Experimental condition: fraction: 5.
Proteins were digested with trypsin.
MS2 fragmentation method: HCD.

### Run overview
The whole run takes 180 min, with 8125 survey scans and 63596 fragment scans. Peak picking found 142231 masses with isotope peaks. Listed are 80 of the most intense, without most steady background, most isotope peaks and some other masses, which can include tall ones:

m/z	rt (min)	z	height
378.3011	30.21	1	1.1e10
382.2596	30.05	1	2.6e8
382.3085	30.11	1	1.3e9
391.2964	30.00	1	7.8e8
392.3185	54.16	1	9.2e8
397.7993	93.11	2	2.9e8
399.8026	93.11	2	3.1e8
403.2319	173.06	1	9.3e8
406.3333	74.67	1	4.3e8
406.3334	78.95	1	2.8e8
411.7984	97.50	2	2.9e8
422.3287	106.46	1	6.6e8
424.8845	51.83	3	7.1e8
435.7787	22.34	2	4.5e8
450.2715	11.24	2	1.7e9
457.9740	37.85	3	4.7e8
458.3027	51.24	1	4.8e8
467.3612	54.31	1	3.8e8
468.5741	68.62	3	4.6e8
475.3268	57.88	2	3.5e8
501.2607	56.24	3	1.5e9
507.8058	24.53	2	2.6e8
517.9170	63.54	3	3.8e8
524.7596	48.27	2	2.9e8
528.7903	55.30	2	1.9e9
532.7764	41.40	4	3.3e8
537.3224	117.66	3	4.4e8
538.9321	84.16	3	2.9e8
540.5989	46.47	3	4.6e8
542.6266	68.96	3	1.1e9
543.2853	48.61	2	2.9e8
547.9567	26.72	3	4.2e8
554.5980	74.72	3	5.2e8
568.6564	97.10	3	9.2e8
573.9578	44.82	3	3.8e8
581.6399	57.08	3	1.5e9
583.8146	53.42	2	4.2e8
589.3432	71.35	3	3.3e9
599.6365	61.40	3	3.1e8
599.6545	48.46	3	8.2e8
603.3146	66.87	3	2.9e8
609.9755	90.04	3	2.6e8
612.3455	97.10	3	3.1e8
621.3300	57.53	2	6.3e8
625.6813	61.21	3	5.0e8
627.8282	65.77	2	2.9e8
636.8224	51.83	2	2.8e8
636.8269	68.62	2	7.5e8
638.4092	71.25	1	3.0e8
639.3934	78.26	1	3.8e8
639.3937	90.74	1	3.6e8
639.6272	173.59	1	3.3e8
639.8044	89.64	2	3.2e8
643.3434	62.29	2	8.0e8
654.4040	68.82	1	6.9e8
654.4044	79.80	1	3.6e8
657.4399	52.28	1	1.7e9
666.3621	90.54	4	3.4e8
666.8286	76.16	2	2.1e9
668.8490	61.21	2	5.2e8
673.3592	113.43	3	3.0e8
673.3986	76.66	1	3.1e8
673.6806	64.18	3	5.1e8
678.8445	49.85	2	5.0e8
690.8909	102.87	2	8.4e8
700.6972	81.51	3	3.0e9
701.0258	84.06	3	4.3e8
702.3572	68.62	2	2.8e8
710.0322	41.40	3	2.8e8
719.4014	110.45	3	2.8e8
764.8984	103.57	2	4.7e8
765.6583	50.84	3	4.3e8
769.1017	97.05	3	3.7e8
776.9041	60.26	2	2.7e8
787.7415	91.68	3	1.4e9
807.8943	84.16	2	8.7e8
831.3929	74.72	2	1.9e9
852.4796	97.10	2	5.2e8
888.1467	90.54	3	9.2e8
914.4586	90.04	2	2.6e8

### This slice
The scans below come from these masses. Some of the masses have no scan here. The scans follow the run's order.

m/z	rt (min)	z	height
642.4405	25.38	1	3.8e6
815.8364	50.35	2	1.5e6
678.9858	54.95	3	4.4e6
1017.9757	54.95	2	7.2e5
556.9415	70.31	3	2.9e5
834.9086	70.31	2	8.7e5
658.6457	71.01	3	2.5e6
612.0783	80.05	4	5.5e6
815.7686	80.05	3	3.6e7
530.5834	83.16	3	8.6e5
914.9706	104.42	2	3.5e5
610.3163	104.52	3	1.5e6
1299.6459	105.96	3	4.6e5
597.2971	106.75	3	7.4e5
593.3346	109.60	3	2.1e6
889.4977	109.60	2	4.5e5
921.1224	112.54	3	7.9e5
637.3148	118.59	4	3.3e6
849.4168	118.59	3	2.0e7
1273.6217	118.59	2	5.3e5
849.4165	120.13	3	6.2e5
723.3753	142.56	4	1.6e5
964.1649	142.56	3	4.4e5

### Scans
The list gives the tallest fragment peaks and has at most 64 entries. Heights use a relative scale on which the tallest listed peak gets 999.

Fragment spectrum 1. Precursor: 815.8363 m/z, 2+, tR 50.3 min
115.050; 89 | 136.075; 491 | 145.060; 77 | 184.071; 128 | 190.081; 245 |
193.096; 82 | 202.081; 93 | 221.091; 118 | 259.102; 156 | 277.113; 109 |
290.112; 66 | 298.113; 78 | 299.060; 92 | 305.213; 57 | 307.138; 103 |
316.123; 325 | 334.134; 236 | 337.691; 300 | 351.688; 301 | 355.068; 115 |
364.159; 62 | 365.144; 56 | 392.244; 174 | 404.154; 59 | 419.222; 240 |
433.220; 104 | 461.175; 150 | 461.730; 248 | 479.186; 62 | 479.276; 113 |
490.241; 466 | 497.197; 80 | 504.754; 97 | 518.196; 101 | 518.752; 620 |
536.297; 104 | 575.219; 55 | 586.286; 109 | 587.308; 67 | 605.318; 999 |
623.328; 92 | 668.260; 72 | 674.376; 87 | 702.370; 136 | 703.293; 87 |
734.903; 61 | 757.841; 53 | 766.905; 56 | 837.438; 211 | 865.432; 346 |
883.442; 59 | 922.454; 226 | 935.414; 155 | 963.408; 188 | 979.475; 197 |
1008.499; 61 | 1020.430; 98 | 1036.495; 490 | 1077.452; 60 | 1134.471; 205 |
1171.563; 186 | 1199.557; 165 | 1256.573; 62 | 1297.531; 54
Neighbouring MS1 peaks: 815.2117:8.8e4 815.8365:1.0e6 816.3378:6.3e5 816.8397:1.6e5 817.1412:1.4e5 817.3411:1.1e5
Candidate: [TMTpro]-SSGS[Phospho]PYGGGYGSGGG (confidence 0.99)
Matched peaks:
- y2-H2O, 115.050
- Y immonium, 136.075
- int(SG), 145.060
- int(GSG-H2O), 184.071
- y3, 190.081
- int(YG-CO), 193.096
- int(GSG), 202.081
- int(YG), 221.091
- y4-H2O, 259.102
- y4, 277.113
- whole tag, 305.213
- y5-H2O, 316.123
- y5, 334.134
- int(GYGS), 365.144
- b1, 392.244
- y6-H2O, 479.186
- b2, 479.276
- y6, 497.197
- b3, 536.297
- b4-H3PO4, 605.318
- y9, 668.260
- b5-H3PO4, 702.370
- b4, 703.293
- b6-H3PO4, 865.432
- b7-H3PO4, 922.454
- a6, 935.414
- b6, 963.408
- b8-H3PO4, 979.475
- b7, 1020.430
- b9-H3PO4, 1036.495
- b8, 1077.452
- b9, 1134.471
- b10-H3PO4, 1199.557
- b11-H3PO4, 1256.573
- b10, 1297.531

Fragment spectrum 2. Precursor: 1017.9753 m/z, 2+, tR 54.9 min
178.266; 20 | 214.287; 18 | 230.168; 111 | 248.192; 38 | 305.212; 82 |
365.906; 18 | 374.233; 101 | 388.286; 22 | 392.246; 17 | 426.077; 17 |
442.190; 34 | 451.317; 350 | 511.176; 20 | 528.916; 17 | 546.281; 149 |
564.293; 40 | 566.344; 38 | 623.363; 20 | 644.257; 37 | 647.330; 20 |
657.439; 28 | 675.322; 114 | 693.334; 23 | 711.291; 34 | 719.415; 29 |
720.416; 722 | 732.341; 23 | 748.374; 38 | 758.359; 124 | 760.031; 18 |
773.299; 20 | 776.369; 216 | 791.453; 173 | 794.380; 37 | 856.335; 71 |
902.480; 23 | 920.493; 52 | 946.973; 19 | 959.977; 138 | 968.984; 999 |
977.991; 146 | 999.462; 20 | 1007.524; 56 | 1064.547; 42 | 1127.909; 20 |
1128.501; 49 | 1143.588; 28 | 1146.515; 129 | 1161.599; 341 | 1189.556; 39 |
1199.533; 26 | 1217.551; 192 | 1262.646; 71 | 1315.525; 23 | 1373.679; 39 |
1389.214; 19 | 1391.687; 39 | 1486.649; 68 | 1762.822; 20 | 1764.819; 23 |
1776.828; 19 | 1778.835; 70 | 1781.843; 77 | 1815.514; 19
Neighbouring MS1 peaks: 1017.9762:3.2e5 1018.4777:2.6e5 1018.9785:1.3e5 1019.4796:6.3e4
Candidate: [TMTpro]-S[Phospho]GDETPGSEAPGDK[TMTpro] (confidence 0.95)
Matched peaks:
- whole tag, 305.212
- int(PGSEA), 442.190
- y1, 451.317
- b3-H3PO4, 546.281
- y2, 566.344
- y3, 623.363
- b3, 644.257
- b4-H3PO4, 675.322
- y4, 720.416
- b4, 773.299
- b5-H3PO4, 776.369
- y5, 791.453
- b5-H2O, 856.335
- y6-H2O, 902.480
- y6, 920.493
- p-H3PO4^2, 968.984
- y7, 1007.524
- y8, 1064.547
- y9-H2O, 1143.588
- b9-H3PO4, 1146.515
- y9, 1161.599
- b10-H3PO4, 1217.551
- y10, 1262.646
- b10, 1315.525
- y11-H2O, 1373.679
- y11, 1391.687
- b13-H3PO4, 1486.649

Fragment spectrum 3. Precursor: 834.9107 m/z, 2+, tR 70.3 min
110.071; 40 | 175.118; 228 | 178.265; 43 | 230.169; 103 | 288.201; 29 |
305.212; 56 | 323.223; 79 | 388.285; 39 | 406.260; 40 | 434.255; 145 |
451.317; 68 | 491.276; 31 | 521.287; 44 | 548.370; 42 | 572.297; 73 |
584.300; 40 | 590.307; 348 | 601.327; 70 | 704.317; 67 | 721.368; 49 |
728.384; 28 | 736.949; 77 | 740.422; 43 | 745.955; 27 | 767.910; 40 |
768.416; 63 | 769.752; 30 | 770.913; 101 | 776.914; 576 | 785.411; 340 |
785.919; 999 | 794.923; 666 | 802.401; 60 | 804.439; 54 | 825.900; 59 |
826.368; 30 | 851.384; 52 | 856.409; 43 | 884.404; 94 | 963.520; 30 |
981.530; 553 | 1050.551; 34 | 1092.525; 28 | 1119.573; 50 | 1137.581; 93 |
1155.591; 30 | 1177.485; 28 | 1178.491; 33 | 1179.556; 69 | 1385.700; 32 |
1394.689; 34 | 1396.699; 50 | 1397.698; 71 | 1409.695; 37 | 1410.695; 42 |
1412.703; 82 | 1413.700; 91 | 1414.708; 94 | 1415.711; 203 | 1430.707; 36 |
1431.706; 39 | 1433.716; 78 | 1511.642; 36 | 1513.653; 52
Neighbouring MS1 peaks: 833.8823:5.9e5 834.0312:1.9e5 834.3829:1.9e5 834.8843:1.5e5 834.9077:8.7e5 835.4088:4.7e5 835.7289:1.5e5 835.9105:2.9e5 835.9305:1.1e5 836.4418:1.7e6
Candidate: [TMTpro]-ESS[Phospho]PVPSPTLDR (confidence 0.99)
Matched peaks:
- y1, 175.118
- whole tag, 305.212
- a1, 406.260
- b1, 434.255
- b2, 521.287
- y5-NH3, 584.300
- b3-H3PO4, 590.307
- y5, 601.327
- y7, 785.411
- p-H3PO4^2, 785.919
- p-H2O^2, 825.900
- a5, 856.409
- b5, 884.404
- y9-H2O, 963.520
- y9, 981.530
- y10-H3PO4, 1050.551
- y11-H3PO4, 1137.581

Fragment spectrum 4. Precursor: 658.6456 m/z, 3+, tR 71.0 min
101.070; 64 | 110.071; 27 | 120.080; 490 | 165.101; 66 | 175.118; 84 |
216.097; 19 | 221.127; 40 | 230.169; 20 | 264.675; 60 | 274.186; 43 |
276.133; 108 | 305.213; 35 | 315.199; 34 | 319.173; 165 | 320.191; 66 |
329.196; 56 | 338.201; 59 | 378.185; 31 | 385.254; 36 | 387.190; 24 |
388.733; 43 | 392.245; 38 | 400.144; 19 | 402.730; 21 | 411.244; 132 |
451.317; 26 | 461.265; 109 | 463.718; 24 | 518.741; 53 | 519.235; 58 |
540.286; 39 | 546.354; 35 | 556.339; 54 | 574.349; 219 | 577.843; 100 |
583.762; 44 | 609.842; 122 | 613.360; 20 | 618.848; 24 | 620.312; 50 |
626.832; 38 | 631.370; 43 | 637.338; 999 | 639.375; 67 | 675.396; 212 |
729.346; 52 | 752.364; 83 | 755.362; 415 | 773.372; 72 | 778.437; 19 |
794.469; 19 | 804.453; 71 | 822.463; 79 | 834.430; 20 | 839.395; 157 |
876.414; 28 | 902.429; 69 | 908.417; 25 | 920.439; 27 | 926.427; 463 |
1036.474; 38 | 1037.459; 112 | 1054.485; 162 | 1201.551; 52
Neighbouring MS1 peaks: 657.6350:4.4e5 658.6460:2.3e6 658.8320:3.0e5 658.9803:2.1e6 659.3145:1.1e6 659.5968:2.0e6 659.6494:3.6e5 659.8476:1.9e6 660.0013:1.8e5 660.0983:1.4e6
Candidate: [TMTpro]-SS[Phospho]LTFQSSDPEHVR (confidence 0.90); else [TMTpro]-S[Phospho]SLTFQSSDPEHVR (confidence 0.05)
The site of the modification is ambiguous.
Matched peaks for the first candidate:
- Q immonium, 101.070
- H immonium, 110.071
- F immonium, 120.080
- y1, 175.118
- int(QS), 216.097
- y2, 274.186
- int(FQ), 276.133
- whole tag, 305.213
- y5^2, 319.173
- b1, 392.245
- y3, 411.244
- b2-H3PO4, 461.265
- y8^2, 463.718
- y9-H2O^2, 518.741
- y9-NH3^2, 519.235
- y4, 540.286
- b3-H3PO4, 574.349
- y5-NH3, 620.312
- y5, 637.338
- b4-H3PO4, 675.396
- y6, 752.364
- b4-H2O, 755.362
- b4, 773.372
- b5-H3PO4, 822.463
- y7, 839.395
- b5-H2O, 902.429
- y8-H2O, 908.417
- b5, 920.439
- y8, 926.427
- y9-H2O, 1036.474
- y9-NH3, 1037.459
- y9, 1054.485
- y10, 1201.551

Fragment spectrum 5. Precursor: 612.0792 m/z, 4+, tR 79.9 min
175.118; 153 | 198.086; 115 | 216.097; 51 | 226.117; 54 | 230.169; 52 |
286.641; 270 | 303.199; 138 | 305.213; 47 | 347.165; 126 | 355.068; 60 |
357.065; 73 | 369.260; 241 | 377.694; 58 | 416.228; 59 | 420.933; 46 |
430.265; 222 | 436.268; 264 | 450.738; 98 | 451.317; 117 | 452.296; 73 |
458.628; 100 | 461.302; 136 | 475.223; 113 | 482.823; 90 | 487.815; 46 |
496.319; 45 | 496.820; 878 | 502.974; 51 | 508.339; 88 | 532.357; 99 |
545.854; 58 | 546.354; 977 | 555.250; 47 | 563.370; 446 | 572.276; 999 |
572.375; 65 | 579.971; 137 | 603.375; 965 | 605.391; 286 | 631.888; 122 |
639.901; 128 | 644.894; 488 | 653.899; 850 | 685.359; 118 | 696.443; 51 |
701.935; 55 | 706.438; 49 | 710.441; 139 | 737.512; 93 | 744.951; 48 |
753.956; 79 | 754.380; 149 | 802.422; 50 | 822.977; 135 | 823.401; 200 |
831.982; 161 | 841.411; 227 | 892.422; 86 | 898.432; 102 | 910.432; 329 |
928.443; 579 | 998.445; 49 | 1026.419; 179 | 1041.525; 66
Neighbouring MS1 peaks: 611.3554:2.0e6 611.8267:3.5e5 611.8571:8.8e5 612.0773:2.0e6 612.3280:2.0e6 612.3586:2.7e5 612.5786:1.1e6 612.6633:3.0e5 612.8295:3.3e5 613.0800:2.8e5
Candidate: [TMTpro]-K[TMTpro]PSAVNTLSSS[Phospho]LPQGDR (confidence 0.95)
Matched peaks:
- y1, 175.118
- int(NT-H2O), 198.086
- int(NT), 216.097
- int(PQ), 226.117
- y5^2, 286.641
- whole tag, 305.213
- y3, 347.165
- b1^2, 369.260
- y7-H3PO4^2, 377.694
- b3-H2O^2, 452.296
- b3^2, 461.302
- y4, 475.223
- b4-H2O^2, 487.815
- b4^2, 496.820
- b5^2, 546.354
- y5-NH3, 555.250
- y5, 572.276
- b6^2, 603.375
- b7-H2O^2, 644.894
- b7^2, 653.899
- y6, 685.359
- b8^2, 710.441
- b1, 737.512
- b9-H2O^2, 744.951
- b9^2, 753.956
- y7-H3PO4, 754.380
- b11-H3PO4^2, 831.982
- y8-H3PO4, 841.411
- y9-H3PO4, 928.443
- y9, 1026.419
- y10-H3PO4, 1041.525

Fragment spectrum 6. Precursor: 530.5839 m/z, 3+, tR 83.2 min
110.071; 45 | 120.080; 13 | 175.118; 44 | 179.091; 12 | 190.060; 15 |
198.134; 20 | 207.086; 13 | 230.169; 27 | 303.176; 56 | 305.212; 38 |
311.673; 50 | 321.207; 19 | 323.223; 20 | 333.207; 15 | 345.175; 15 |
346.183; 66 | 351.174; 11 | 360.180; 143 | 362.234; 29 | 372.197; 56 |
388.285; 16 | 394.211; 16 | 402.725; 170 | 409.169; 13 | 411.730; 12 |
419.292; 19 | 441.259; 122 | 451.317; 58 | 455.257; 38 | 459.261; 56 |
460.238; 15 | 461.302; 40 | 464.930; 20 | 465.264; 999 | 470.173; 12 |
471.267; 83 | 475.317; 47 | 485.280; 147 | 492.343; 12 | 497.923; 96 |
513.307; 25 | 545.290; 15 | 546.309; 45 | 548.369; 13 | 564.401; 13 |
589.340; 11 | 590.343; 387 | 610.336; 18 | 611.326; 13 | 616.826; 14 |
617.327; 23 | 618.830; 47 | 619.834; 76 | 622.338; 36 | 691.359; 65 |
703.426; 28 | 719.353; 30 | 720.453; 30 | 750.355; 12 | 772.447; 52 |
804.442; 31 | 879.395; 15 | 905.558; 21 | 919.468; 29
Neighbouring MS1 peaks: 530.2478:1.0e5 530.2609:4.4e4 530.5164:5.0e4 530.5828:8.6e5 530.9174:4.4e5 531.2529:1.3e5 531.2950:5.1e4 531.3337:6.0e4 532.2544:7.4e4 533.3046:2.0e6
Candidate: [TMTpro]-GLDIS[Phospho]HIS[Phospho]QR (confidence 0.99)
Matched peaks:
- H immonium, 110.071
- y1, 175.118
- y2, 303.176
- whole tag, 305.212
- y5-H3PO4^2, 311.673
- b1, 362.234
- y3-H3PO4, 372.197
- b6-H3PO4^2, 455.257
- y3, 470.173
- b2, 475.317
- y4-H3PO4, 485.280
- p-H3PO4^3, 497.923
- b3, 590.343
- y5-H3PO4, 622.338
- b4, 703.426
- b5-H3PO4, 772.447

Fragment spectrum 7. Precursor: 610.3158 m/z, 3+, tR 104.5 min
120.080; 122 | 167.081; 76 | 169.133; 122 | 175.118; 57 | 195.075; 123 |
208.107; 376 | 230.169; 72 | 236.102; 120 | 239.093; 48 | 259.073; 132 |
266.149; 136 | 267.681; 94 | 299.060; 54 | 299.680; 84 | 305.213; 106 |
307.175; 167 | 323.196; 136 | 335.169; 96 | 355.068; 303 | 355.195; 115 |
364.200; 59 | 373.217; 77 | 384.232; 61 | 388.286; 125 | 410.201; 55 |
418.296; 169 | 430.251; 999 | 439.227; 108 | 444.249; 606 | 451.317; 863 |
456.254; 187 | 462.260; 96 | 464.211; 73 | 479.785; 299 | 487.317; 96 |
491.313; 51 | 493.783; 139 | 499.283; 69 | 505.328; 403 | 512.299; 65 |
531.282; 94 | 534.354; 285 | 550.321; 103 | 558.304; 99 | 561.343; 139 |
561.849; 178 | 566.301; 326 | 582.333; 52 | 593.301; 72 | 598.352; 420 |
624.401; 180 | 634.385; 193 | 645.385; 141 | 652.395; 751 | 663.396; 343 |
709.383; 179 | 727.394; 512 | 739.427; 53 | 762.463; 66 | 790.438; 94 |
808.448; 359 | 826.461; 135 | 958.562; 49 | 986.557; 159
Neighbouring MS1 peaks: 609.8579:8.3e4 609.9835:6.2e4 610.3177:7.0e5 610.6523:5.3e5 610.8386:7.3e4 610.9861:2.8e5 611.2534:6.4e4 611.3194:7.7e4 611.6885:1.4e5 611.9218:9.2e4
Candidate: [TMTpro]-LSFSS[Phospho]PVEM[Oxidation]K[TMTpro] (confidence 0.98)
Matched peaks:
- F immonium, 120.080
- y2-CH4SO^2, 267.681
- y2^2, 299.680
- whole tag, 305.213
- y3-H2O^2, 355.195
- y3^2, 364.200
- b1, 418.296
- y1, 451.317
- y5^2, 462.260
- b2-H2O, 487.317
- b2, 505.328
- y2-CH4SO, 534.354
- y2, 598.352
- a3, 624.401
- b3-H2O, 634.385
- b3, 652.395
- y3-CH4SO, 663.396
- y3-H2O, 709.383
- y3, 727.394
- b4, 739.427
- y4-CH4SO, 762.463
- b5-H3PO4, 808.448
- y4, 826.461

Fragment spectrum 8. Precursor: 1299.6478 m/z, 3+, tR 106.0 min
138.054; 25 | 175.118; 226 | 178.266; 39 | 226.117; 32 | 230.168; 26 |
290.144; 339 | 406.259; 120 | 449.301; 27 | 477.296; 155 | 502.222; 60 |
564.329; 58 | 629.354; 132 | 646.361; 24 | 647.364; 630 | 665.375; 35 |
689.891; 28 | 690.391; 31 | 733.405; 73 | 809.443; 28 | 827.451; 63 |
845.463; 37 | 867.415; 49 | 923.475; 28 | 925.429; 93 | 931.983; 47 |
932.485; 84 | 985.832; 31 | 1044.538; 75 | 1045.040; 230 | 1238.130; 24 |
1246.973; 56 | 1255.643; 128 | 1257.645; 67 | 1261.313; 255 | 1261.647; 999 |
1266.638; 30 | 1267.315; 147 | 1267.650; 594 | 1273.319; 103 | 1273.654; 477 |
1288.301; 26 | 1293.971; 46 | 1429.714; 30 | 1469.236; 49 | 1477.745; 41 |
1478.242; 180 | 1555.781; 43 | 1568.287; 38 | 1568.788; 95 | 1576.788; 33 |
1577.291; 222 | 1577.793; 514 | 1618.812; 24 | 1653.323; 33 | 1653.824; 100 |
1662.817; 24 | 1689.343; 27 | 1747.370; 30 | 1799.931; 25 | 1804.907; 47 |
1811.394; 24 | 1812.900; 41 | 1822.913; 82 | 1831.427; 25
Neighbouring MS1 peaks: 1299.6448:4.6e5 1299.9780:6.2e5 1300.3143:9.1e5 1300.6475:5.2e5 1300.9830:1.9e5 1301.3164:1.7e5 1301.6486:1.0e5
Candidate: [TMTpro]-TAST[Phospho]PTPPQTGGSLEPQPNGESPQVAVIIRPDDR (confidence 0.45); else [TMTpro]-TASTPT[Phospho]PPQTGGSLEPQPNGESPQVAVIIRPDDR (confidence 0.40)
The site of the modification is ambiguous.
Matched peaks for the first candidate:
- y1, 175.118
- y2, 290.144
- b1, 406.259
- a2, 449.301
- b2, 477.296
- y4, 502.222
- b3, 564.329
- b4-H3PO4, 647.364
- y12^2, 689.891
- y12^2 isotope, 690.391
- y13^2, 733.405
- b6-H3PO4, 845.463
- y17-NH3^2, 923.475
- b6-H2O, 925.429
- y17^2, 931.983
- y17^2 isotope, 932.485
- y19^2, 1044.538
- p-NH3^3, 1293.971
- y28-NH3^2, 1469.236
- y28^2, 1477.745
- y30-NH3^2, 1568.287
- y30-NH3^2 isotope, 1568.788
- y30^2, 1576.788
- b30-H2O^2, 1689.343
- b33-H3PO4^2, 1812.900

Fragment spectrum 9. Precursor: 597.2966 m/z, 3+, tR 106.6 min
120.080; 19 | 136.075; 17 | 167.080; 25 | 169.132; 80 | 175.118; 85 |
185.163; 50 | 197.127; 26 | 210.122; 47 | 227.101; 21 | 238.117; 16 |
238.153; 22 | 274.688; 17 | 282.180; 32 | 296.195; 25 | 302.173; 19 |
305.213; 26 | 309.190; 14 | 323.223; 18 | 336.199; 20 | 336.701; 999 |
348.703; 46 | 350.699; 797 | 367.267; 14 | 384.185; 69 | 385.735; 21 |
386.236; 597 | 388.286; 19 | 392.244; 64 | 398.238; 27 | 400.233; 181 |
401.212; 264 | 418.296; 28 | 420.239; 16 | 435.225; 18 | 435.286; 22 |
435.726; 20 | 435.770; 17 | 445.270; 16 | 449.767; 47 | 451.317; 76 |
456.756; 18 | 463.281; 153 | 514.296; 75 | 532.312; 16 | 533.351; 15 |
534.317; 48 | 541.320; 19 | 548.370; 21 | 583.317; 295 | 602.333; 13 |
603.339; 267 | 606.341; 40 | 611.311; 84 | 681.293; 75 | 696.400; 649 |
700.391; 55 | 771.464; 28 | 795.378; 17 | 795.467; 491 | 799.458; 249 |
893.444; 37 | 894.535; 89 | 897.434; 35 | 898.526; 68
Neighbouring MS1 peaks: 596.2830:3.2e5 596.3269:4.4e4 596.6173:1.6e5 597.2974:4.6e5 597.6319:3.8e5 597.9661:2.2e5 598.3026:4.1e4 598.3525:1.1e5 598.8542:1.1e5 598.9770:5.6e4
Candidate: [TMTpro]-SAAS[Phospho]PVVIS[Phospho]IPER (confidence 0.99)
Matched peaks:
- int(PV-CO), 169.132
- y1, 175.118
- int(PV), 197.127
- int(PE), 227.101
- int(PVV), 296.195
- whole tag, 305.213
- y6-H3PO4^2, 348.703
- y3-NH3, 384.185
- b1, 392.244
- y7-H3PO4^2, 398.238
- y3, 401.212
- a2, 435.286
- b2-H2O, 445.270
- b2, 463.281
- y4, 514.296
- b3, 534.317
- y5-H3PO4, 583.317
- b4-H3PO4, 603.339
- y5, 681.293
- y6-H3PO4, 696.400
- b5-H3PO4, 700.391
- y7-H3PO4, 795.467
- b6-H3PO4, 799.458
- y7, 893.444
- y8-H3PO4, 894.535
- b6, 897.434
- b7-H3PO4, 898.526

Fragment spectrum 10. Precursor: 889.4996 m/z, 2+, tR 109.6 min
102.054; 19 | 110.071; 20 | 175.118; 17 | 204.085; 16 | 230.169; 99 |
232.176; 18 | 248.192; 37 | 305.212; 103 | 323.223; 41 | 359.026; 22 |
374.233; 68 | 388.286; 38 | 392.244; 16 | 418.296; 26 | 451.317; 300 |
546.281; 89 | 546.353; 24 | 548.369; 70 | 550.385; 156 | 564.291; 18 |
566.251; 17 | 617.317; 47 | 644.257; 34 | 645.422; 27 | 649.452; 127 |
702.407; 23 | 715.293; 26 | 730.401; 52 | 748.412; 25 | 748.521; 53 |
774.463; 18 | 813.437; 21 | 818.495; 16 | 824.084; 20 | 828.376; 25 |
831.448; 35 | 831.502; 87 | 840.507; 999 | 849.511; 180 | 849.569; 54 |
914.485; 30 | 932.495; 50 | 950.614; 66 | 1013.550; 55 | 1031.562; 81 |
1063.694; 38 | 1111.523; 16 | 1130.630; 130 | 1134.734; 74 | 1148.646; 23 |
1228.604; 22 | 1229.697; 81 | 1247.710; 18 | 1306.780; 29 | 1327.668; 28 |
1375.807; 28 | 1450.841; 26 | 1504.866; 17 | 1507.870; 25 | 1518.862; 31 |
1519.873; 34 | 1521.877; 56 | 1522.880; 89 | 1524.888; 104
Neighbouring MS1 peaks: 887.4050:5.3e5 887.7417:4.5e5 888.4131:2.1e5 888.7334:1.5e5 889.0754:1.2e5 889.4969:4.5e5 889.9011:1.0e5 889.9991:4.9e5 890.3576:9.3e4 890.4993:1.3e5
Candidate: [TMTpro]-S[Phospho]GDALTTVVVK[TMTpro] (confidence 0.98)
Matched peaks:
- whole tag, 305.212
- y1, 451.317
- b3-H3PO4, 546.281
- y2, 550.385
- b4-H3PO4, 617.317
- b3, 644.257
- y3, 649.452
- b4, 715.293
- b5-H3PO4, 730.401
- y4, 748.521
- b5, 828.376
- b6-H3PO4, 831.448
- p-H3PO4^2, 840.507
- y5, 849.569
- b7-H3PO4, 932.495
- y6, 950.614
- b8-H3PO4, 1031.562
- y7, 1063.694
- b8-H2O, 1111.523
- b9-H3PO4, 1130.630
- y8, 1134.734
- b9, 1228.604
- b10-H3PO4, 1229.697
- y10, 1306.780
- b10, 1327.668

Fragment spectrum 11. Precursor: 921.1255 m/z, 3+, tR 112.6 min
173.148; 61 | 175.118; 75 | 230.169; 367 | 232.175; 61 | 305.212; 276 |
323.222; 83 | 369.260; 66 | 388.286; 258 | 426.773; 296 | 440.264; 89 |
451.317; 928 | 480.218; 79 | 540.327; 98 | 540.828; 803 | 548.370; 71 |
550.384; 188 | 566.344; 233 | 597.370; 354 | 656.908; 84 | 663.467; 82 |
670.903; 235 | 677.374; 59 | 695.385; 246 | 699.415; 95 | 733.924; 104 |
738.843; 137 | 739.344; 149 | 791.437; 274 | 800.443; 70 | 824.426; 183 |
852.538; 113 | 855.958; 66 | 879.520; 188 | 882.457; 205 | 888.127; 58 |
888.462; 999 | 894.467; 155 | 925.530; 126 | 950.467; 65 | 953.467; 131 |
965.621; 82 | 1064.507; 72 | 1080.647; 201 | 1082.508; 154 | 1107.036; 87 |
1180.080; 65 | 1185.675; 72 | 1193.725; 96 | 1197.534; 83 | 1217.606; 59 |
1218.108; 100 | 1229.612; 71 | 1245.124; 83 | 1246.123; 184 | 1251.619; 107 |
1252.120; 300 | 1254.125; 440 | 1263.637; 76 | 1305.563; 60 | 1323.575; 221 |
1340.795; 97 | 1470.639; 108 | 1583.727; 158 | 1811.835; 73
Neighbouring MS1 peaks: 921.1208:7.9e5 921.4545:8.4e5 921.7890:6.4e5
Candidate: [TMTpro]-K[TMTpro]DIDLFGS[Phospho]DEEEEDK[TMTpro] (confidence 0.99)
Matched peaks:
- whole tag, 305.212
- b1^2, 369.260
- b2^2, 426.773
- y1, 451.317
- b4^2, 540.828
- y2, 566.344
- b5^2, 597.370
- b6^2, 670.903
- y3-H2O, 677.374
- y3, 695.385
- b7^2, 699.415
- b8-H3PO4^2, 733.924
- b9-H3PO4^2, 791.437
- y4, 824.426
- b2, 852.538
- b10-H3PO4^2, 855.958
- p-H3PO4^3, 888.462
- y5, 953.467
- b3, 965.621
- y6-H2O, 1064.507
- b4, 1080.647
- y6, 1082.508
- b14-H3PO4^2, 1107.036
- b5, 1193.725
- y7, 1197.534
- y9-H3PO4, 1323.575
- b6, 1340.795
- y10-H3PO4, 1470.639
- y11-H3PO4, 1583.727
- y13-H3PO4, 1811.835

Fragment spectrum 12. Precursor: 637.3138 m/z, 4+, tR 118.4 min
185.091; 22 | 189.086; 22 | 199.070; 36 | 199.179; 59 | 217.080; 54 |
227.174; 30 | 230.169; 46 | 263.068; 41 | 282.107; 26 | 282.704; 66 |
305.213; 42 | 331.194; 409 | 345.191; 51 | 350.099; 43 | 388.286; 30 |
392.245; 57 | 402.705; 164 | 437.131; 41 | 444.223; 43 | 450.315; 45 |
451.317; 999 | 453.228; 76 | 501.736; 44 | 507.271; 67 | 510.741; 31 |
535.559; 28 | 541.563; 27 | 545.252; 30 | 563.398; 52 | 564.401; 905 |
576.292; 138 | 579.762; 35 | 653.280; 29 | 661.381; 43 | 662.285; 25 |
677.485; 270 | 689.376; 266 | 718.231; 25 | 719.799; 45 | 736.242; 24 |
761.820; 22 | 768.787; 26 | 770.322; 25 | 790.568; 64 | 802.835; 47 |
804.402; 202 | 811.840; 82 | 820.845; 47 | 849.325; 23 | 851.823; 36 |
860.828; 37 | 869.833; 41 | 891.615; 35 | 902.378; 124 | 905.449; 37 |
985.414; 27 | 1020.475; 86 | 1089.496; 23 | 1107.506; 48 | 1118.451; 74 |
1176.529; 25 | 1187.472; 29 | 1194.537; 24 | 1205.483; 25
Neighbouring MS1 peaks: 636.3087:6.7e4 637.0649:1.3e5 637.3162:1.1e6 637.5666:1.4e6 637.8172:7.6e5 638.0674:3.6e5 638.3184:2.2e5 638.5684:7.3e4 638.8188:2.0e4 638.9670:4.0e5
Candidate: [TMTpro]-SDS[Phospho]LDTDSSM[Oxidation]DTTLILK[TMTpro] (confidence 0.95)
Matched peaks:
- int(DT-CO), 189.086
- int(DT-H2O), 199.070
- int(LI-CO), 199.179
- int(DT), 217.080
- int(LI), 227.174
- int(M[Oxidation]D), 263.068
- y2^2, 282.704
- whole tag, 305.213
- int(SM[Oxidation]D), 350.099
- b1, 392.245
- int(DSSM[Oxidation]), 437.131
- y1, 451.317
- b2, 507.271
- y2, 564.401
- b3-H3PO4, 576.292
- y3, 677.485
- b4-H3PO4, 689.376
- y4, 790.568
- b5-H3PO4, 804.402
- y5, 891.615
- b5, 902.378
- b6-H3PO4, 905.449
- b6-H2O, 985.414
- b8-H3PO4, 1107.506
- b7, 1118.451
- b8-H2O, 1187.472
- b9-H3PO4, 1194.537
- b8, 1205.483

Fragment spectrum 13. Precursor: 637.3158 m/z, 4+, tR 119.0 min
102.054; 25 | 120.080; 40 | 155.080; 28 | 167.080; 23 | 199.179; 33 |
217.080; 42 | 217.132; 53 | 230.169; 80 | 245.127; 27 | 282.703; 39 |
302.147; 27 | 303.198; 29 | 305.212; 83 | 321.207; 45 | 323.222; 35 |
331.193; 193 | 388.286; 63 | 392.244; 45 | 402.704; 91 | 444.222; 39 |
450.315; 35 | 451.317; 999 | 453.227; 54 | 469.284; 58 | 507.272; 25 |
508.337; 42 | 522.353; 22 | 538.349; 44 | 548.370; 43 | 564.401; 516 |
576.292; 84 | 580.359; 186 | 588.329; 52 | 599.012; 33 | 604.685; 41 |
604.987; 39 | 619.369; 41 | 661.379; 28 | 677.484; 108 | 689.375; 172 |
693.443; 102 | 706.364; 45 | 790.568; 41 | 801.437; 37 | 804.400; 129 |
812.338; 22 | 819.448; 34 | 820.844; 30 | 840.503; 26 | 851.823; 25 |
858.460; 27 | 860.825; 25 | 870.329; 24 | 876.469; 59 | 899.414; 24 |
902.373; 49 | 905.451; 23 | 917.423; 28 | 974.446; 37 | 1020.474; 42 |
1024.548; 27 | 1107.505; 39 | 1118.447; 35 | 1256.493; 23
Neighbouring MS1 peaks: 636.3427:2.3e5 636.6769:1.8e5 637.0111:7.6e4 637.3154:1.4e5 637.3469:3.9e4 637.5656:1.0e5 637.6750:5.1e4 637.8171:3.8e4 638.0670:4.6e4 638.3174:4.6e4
Same precursor as scan 12. Recurring here: scan 12's b2, b5, b7, y1, y2, y2^2, y3 and y4.
Candidate: [TMTpro]-SDS[Phospho]LDTDSSM[Oxidation]DTTLILK[TMTpro] (confidence 0.95)
Matched peaks:
- int(DT), 217.080
- y2^2, 282.703
- whole tag, 305.212
- b1, 392.244
- y1, 451.317
- b2, 507.272
- y2, 564.401
- b3-H3PO4, 576.292
- y3, 677.484
- b4-H3PO4, 689.375
- y4, 790.568
- b5-H3PO4, 804.400
- b5, 902.373
- b6-H3PO4, 905.451
- b8-H3PO4, 1107.505
- b7, 1118.447

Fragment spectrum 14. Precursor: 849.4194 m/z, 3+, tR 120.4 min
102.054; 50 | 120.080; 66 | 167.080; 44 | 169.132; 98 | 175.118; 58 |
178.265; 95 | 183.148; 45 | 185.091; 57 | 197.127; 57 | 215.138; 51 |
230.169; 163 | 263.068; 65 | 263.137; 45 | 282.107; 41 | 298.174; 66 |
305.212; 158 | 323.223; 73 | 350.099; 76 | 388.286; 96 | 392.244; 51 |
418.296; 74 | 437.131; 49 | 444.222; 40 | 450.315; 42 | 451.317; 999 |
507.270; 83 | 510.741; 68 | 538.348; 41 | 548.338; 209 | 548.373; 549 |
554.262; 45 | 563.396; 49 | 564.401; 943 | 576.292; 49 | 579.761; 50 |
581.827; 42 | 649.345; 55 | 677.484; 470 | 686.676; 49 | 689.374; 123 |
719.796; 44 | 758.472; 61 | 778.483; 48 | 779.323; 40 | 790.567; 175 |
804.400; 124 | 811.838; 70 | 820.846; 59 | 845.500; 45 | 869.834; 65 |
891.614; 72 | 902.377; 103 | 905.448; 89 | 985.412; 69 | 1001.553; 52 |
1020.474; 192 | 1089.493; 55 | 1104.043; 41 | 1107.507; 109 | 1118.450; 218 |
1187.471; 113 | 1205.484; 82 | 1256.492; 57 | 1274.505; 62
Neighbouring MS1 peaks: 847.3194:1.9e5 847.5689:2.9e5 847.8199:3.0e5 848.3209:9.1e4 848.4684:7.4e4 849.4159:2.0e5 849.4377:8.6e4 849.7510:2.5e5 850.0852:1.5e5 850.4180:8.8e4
The same neutral mass as scan 13, at another charge. The peaks in common include that scan's b1, b2, b5, b7, y1, y2, y3 and y4.
Candidate: [TMTpro]-SDS[Phospho]LDTDSSM[Oxidation]DTTLILK[TMTpro] (confidence 0.80); else [TMTpro]-S[Phospho]DSLDTDSSM[Oxidation]DTTLILK[TMTpro] (confidence 0.10)
The site of the modification is ambiguous.
Matched peaks for the first candidate:
- int(TL-H2O), 197.127
- int(TL), 215.138
- int(M[Oxidation]D), 263.068
- whole tag, 305.212
- int(SM[Oxidation]D), 350.099
- b1, 392.244
- int(DSSM[Oxidation]), 437.131
- y1, 451.317
- b2, 507.270
- y2, 564.401
- b3-H3PO4, 576.292
- y3, 677.484
- b4-H3PO4, 689.374
- y4, 790.567
- b5-H3PO4, 804.400
- y5, 891.614
- b5, 902.377
- b6-H3PO4, 905.448
- b6-H2O, 985.412
- b8-H3PO4, 1107.507
- b7, 1118.450
- b8-H2O, 1187.471
- b8, 1205.484
- b9-H2O, 1274.505

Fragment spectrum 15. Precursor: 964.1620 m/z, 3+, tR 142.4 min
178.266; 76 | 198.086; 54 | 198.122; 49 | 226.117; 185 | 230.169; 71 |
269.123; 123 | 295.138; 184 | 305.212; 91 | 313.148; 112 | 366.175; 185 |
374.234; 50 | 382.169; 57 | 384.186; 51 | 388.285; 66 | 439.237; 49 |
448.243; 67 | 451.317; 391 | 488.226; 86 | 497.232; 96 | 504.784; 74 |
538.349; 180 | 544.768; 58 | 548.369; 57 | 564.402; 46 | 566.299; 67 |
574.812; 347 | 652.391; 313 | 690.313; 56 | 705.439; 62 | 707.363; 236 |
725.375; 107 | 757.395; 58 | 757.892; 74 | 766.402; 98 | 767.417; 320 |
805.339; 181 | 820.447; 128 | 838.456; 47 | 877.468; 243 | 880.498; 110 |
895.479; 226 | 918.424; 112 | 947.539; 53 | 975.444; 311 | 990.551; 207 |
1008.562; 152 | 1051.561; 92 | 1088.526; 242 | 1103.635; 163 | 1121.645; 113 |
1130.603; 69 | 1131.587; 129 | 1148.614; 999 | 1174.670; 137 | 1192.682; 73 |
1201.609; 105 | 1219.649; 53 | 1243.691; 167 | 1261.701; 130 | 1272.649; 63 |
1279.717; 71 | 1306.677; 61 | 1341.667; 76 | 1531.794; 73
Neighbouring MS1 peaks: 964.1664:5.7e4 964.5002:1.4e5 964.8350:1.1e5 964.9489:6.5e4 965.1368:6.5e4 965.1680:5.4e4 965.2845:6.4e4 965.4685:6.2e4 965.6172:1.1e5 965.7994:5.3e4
Candidate: [TMTpro]-S[Phospho]FADIGILASPQSAPGNLDNSK[TMTpro] (confidence 0.98)
Matched peaks:
- int(PQ-CO), 198.122
- int(PQ), 226.117
- int(PGN), 269.123
- int(SPQ-H2O), 295.138
- whole tag, 305.212
- int(SPQ), 313.148
- int(ASPQ), 384.186
- y1, 451.317
- int(PGNLD), 497.232
- y2, 538.349
- y8-NH3^2, 566.299
- y8^2, 574.812
- y3, 652.391
- b3, 690.313
- b4-H3PO4, 707.363
- y12-H2O^2, 757.395
- y12-NH3^2, 757.892
- y12^2, 766.402
- y4, 767.417
- b4, 805.339
- b5-H3PO4, 820.447
- b6-H3PO4, 877.468
- y5, 880.498
- b5, 918.424
- b6, 975.444
- b7-H3PO4, 990.551
- y7, 1051.561
- b7, 1088.526
- b8-H3PO4, 1103.635
- y8-H2O, 1130.603
- y8-NH3, 1131.587
- y8, 1148.614
- b9-H3PO4, 1174.670
- b8, 1201.609
- y9, 1219.649
- b10-H3PO4, 1261.701
- b9, 1272.649
- y10, 1306.677
- b10-H2O, 1341.667
- y12, 1531.794

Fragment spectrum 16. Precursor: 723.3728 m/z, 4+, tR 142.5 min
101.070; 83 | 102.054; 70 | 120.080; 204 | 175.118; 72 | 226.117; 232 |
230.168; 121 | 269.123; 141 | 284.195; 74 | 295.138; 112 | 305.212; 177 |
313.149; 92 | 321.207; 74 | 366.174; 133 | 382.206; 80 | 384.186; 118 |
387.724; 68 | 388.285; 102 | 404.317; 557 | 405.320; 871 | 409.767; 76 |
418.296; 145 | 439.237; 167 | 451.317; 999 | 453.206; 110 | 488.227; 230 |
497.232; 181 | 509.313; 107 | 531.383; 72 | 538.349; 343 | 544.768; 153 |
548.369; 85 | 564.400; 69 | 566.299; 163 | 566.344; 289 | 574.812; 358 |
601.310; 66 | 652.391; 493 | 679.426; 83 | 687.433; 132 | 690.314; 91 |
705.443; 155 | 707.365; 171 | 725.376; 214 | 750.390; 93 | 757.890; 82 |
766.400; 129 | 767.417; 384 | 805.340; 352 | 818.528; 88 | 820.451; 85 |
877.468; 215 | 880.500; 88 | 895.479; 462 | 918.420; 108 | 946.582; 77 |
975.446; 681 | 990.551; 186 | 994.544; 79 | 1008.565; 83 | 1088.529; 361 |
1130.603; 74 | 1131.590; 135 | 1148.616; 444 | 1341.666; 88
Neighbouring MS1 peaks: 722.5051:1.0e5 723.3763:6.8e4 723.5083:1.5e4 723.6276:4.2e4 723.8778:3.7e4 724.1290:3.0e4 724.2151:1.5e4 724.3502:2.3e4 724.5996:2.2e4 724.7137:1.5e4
Same neutral mass as scan 15, in a different charge state and at about the same time. The peaks in common include that scan's y1, y2, y3, y4, y5, y8, y8^2 and y12^2.
Candidate: [TMTpro]-S[Phospho]FADIGILASPQSAPGNLDNSK[TMTpro] (confidence 0.90)
Matched peaks:
- Q immonium, 101.070
- F immonium, 120.080
- int(PQ), 226.117
- int(PGN), 269.123
- int(IGI), 284.195
- int(SPQ-H2O), 295.138
- whole tag, 305.212
- int(SPQ), 313.149
- int(PGNL), 382.206
- int(ASPQ), 384.186
- y1, 451.317
- int(PGNLD), 497.232
- y2, 538.349
- y8-NH3^2, 566.299
- y8^2, 574.812
- y3, 652.391
- b3, 690.314
- b4-H3PO4, 707.365
- y4-NH3, 750.390
- y12-NH3^2, 757.890
- y12^2, 766.400
- y4, 767.417
- b4, 805.340
- b5-H3PO4, 820.451
- b6-H3PO4, 877.468
- y5, 880.500
- b5, 918.420
- b6, 975.446
- b7-H3PO4, 990.551
- y6, 994.544
- b7, 1088.529
- y8-H2O, 1130.603
- y8-NH3, 1131.590
- y8, 1148.616
- b10-H2O, 1341.666

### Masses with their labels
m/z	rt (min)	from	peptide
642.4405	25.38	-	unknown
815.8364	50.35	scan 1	[TMTpro]-SSGS[Phospho]PYGGGYGSGGG
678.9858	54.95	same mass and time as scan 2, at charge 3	[TMTpro]-S[Phospho]GDETPGSEAPGDK[TMTpro]
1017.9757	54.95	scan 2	[TMTpro]-S[Phospho]GDETPGSEAPGDK[TMTpro]
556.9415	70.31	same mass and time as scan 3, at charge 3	[TMTpro]-ESS[Phospho]PVPSPTLDR
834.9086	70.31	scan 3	[TMTpro]-ESS[Phospho]PVPSPTLDR
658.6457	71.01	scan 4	[TMTpro]-SS[Phospho]LTFQSSDPEHVR (site uncertain)
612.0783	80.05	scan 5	[TMTpro]-K[TMTpro]PSAVNTLSSS[Phospho]LPQGDR
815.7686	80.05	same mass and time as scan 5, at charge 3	[TMTpro]-K[TMTpro]PSAVNTLSSS[Phospho]LPQGDR
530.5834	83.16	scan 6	[TMTpro]-GLDIS[Phospho]HIS[Phospho]QR
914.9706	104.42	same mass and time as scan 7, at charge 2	[TMTpro]-LSFSS[Phospho]PVEM[Oxidation]K[TMTpro]
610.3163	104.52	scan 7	[TMTpro]-LSFSS[Phospho]PVEM[Oxidation]K[TMTpro]
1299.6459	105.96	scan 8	[TMTpro]-TAST[Phospho]PTPPQTGGSLEPQPNGESPQVAVIIRPDDR (site uncertain)
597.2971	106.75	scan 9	[TMTpro]-SAAS[Phospho]PVVIS[Phospho]IPER
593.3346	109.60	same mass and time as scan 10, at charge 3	[TMTpro]-S[Phospho]GDALTTVVVK[TMTpro]
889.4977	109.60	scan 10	[TMTpro]-S[Phospho]GDALTTVVVK[TMTpro]
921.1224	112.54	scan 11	[TMTpro]-K[TMTpro]DIDLFGS[Phospho]DEEEEDK[TMTpro]
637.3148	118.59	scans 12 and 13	[TMTpro]-SDS[Phospho]LDTDSSM[Oxidation]DTTLILK[TMTpro]
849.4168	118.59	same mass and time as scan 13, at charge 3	[TMTpro]-SDS[Phospho]LDTDSSM[Oxidation]DTTLILK[TMTpro]
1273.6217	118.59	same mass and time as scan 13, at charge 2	[TMTpro]-SDS[Phospho]LDTDSSM[Oxidation]DTTLILK[TMTpro]
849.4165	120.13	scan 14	[TMTpro]-SDS[Phospho]LDTDSSM[Oxidation]DTTLILK[TMTpro] (site uncertain)
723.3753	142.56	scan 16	[TMTpro]-S[Phospho]FADIGILASPQSAPGNLDNSK[TMTpro]
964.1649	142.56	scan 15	[TMTpro]-S[Phospho]FADIGILASPQSAPGNLDNSK[TMTpro]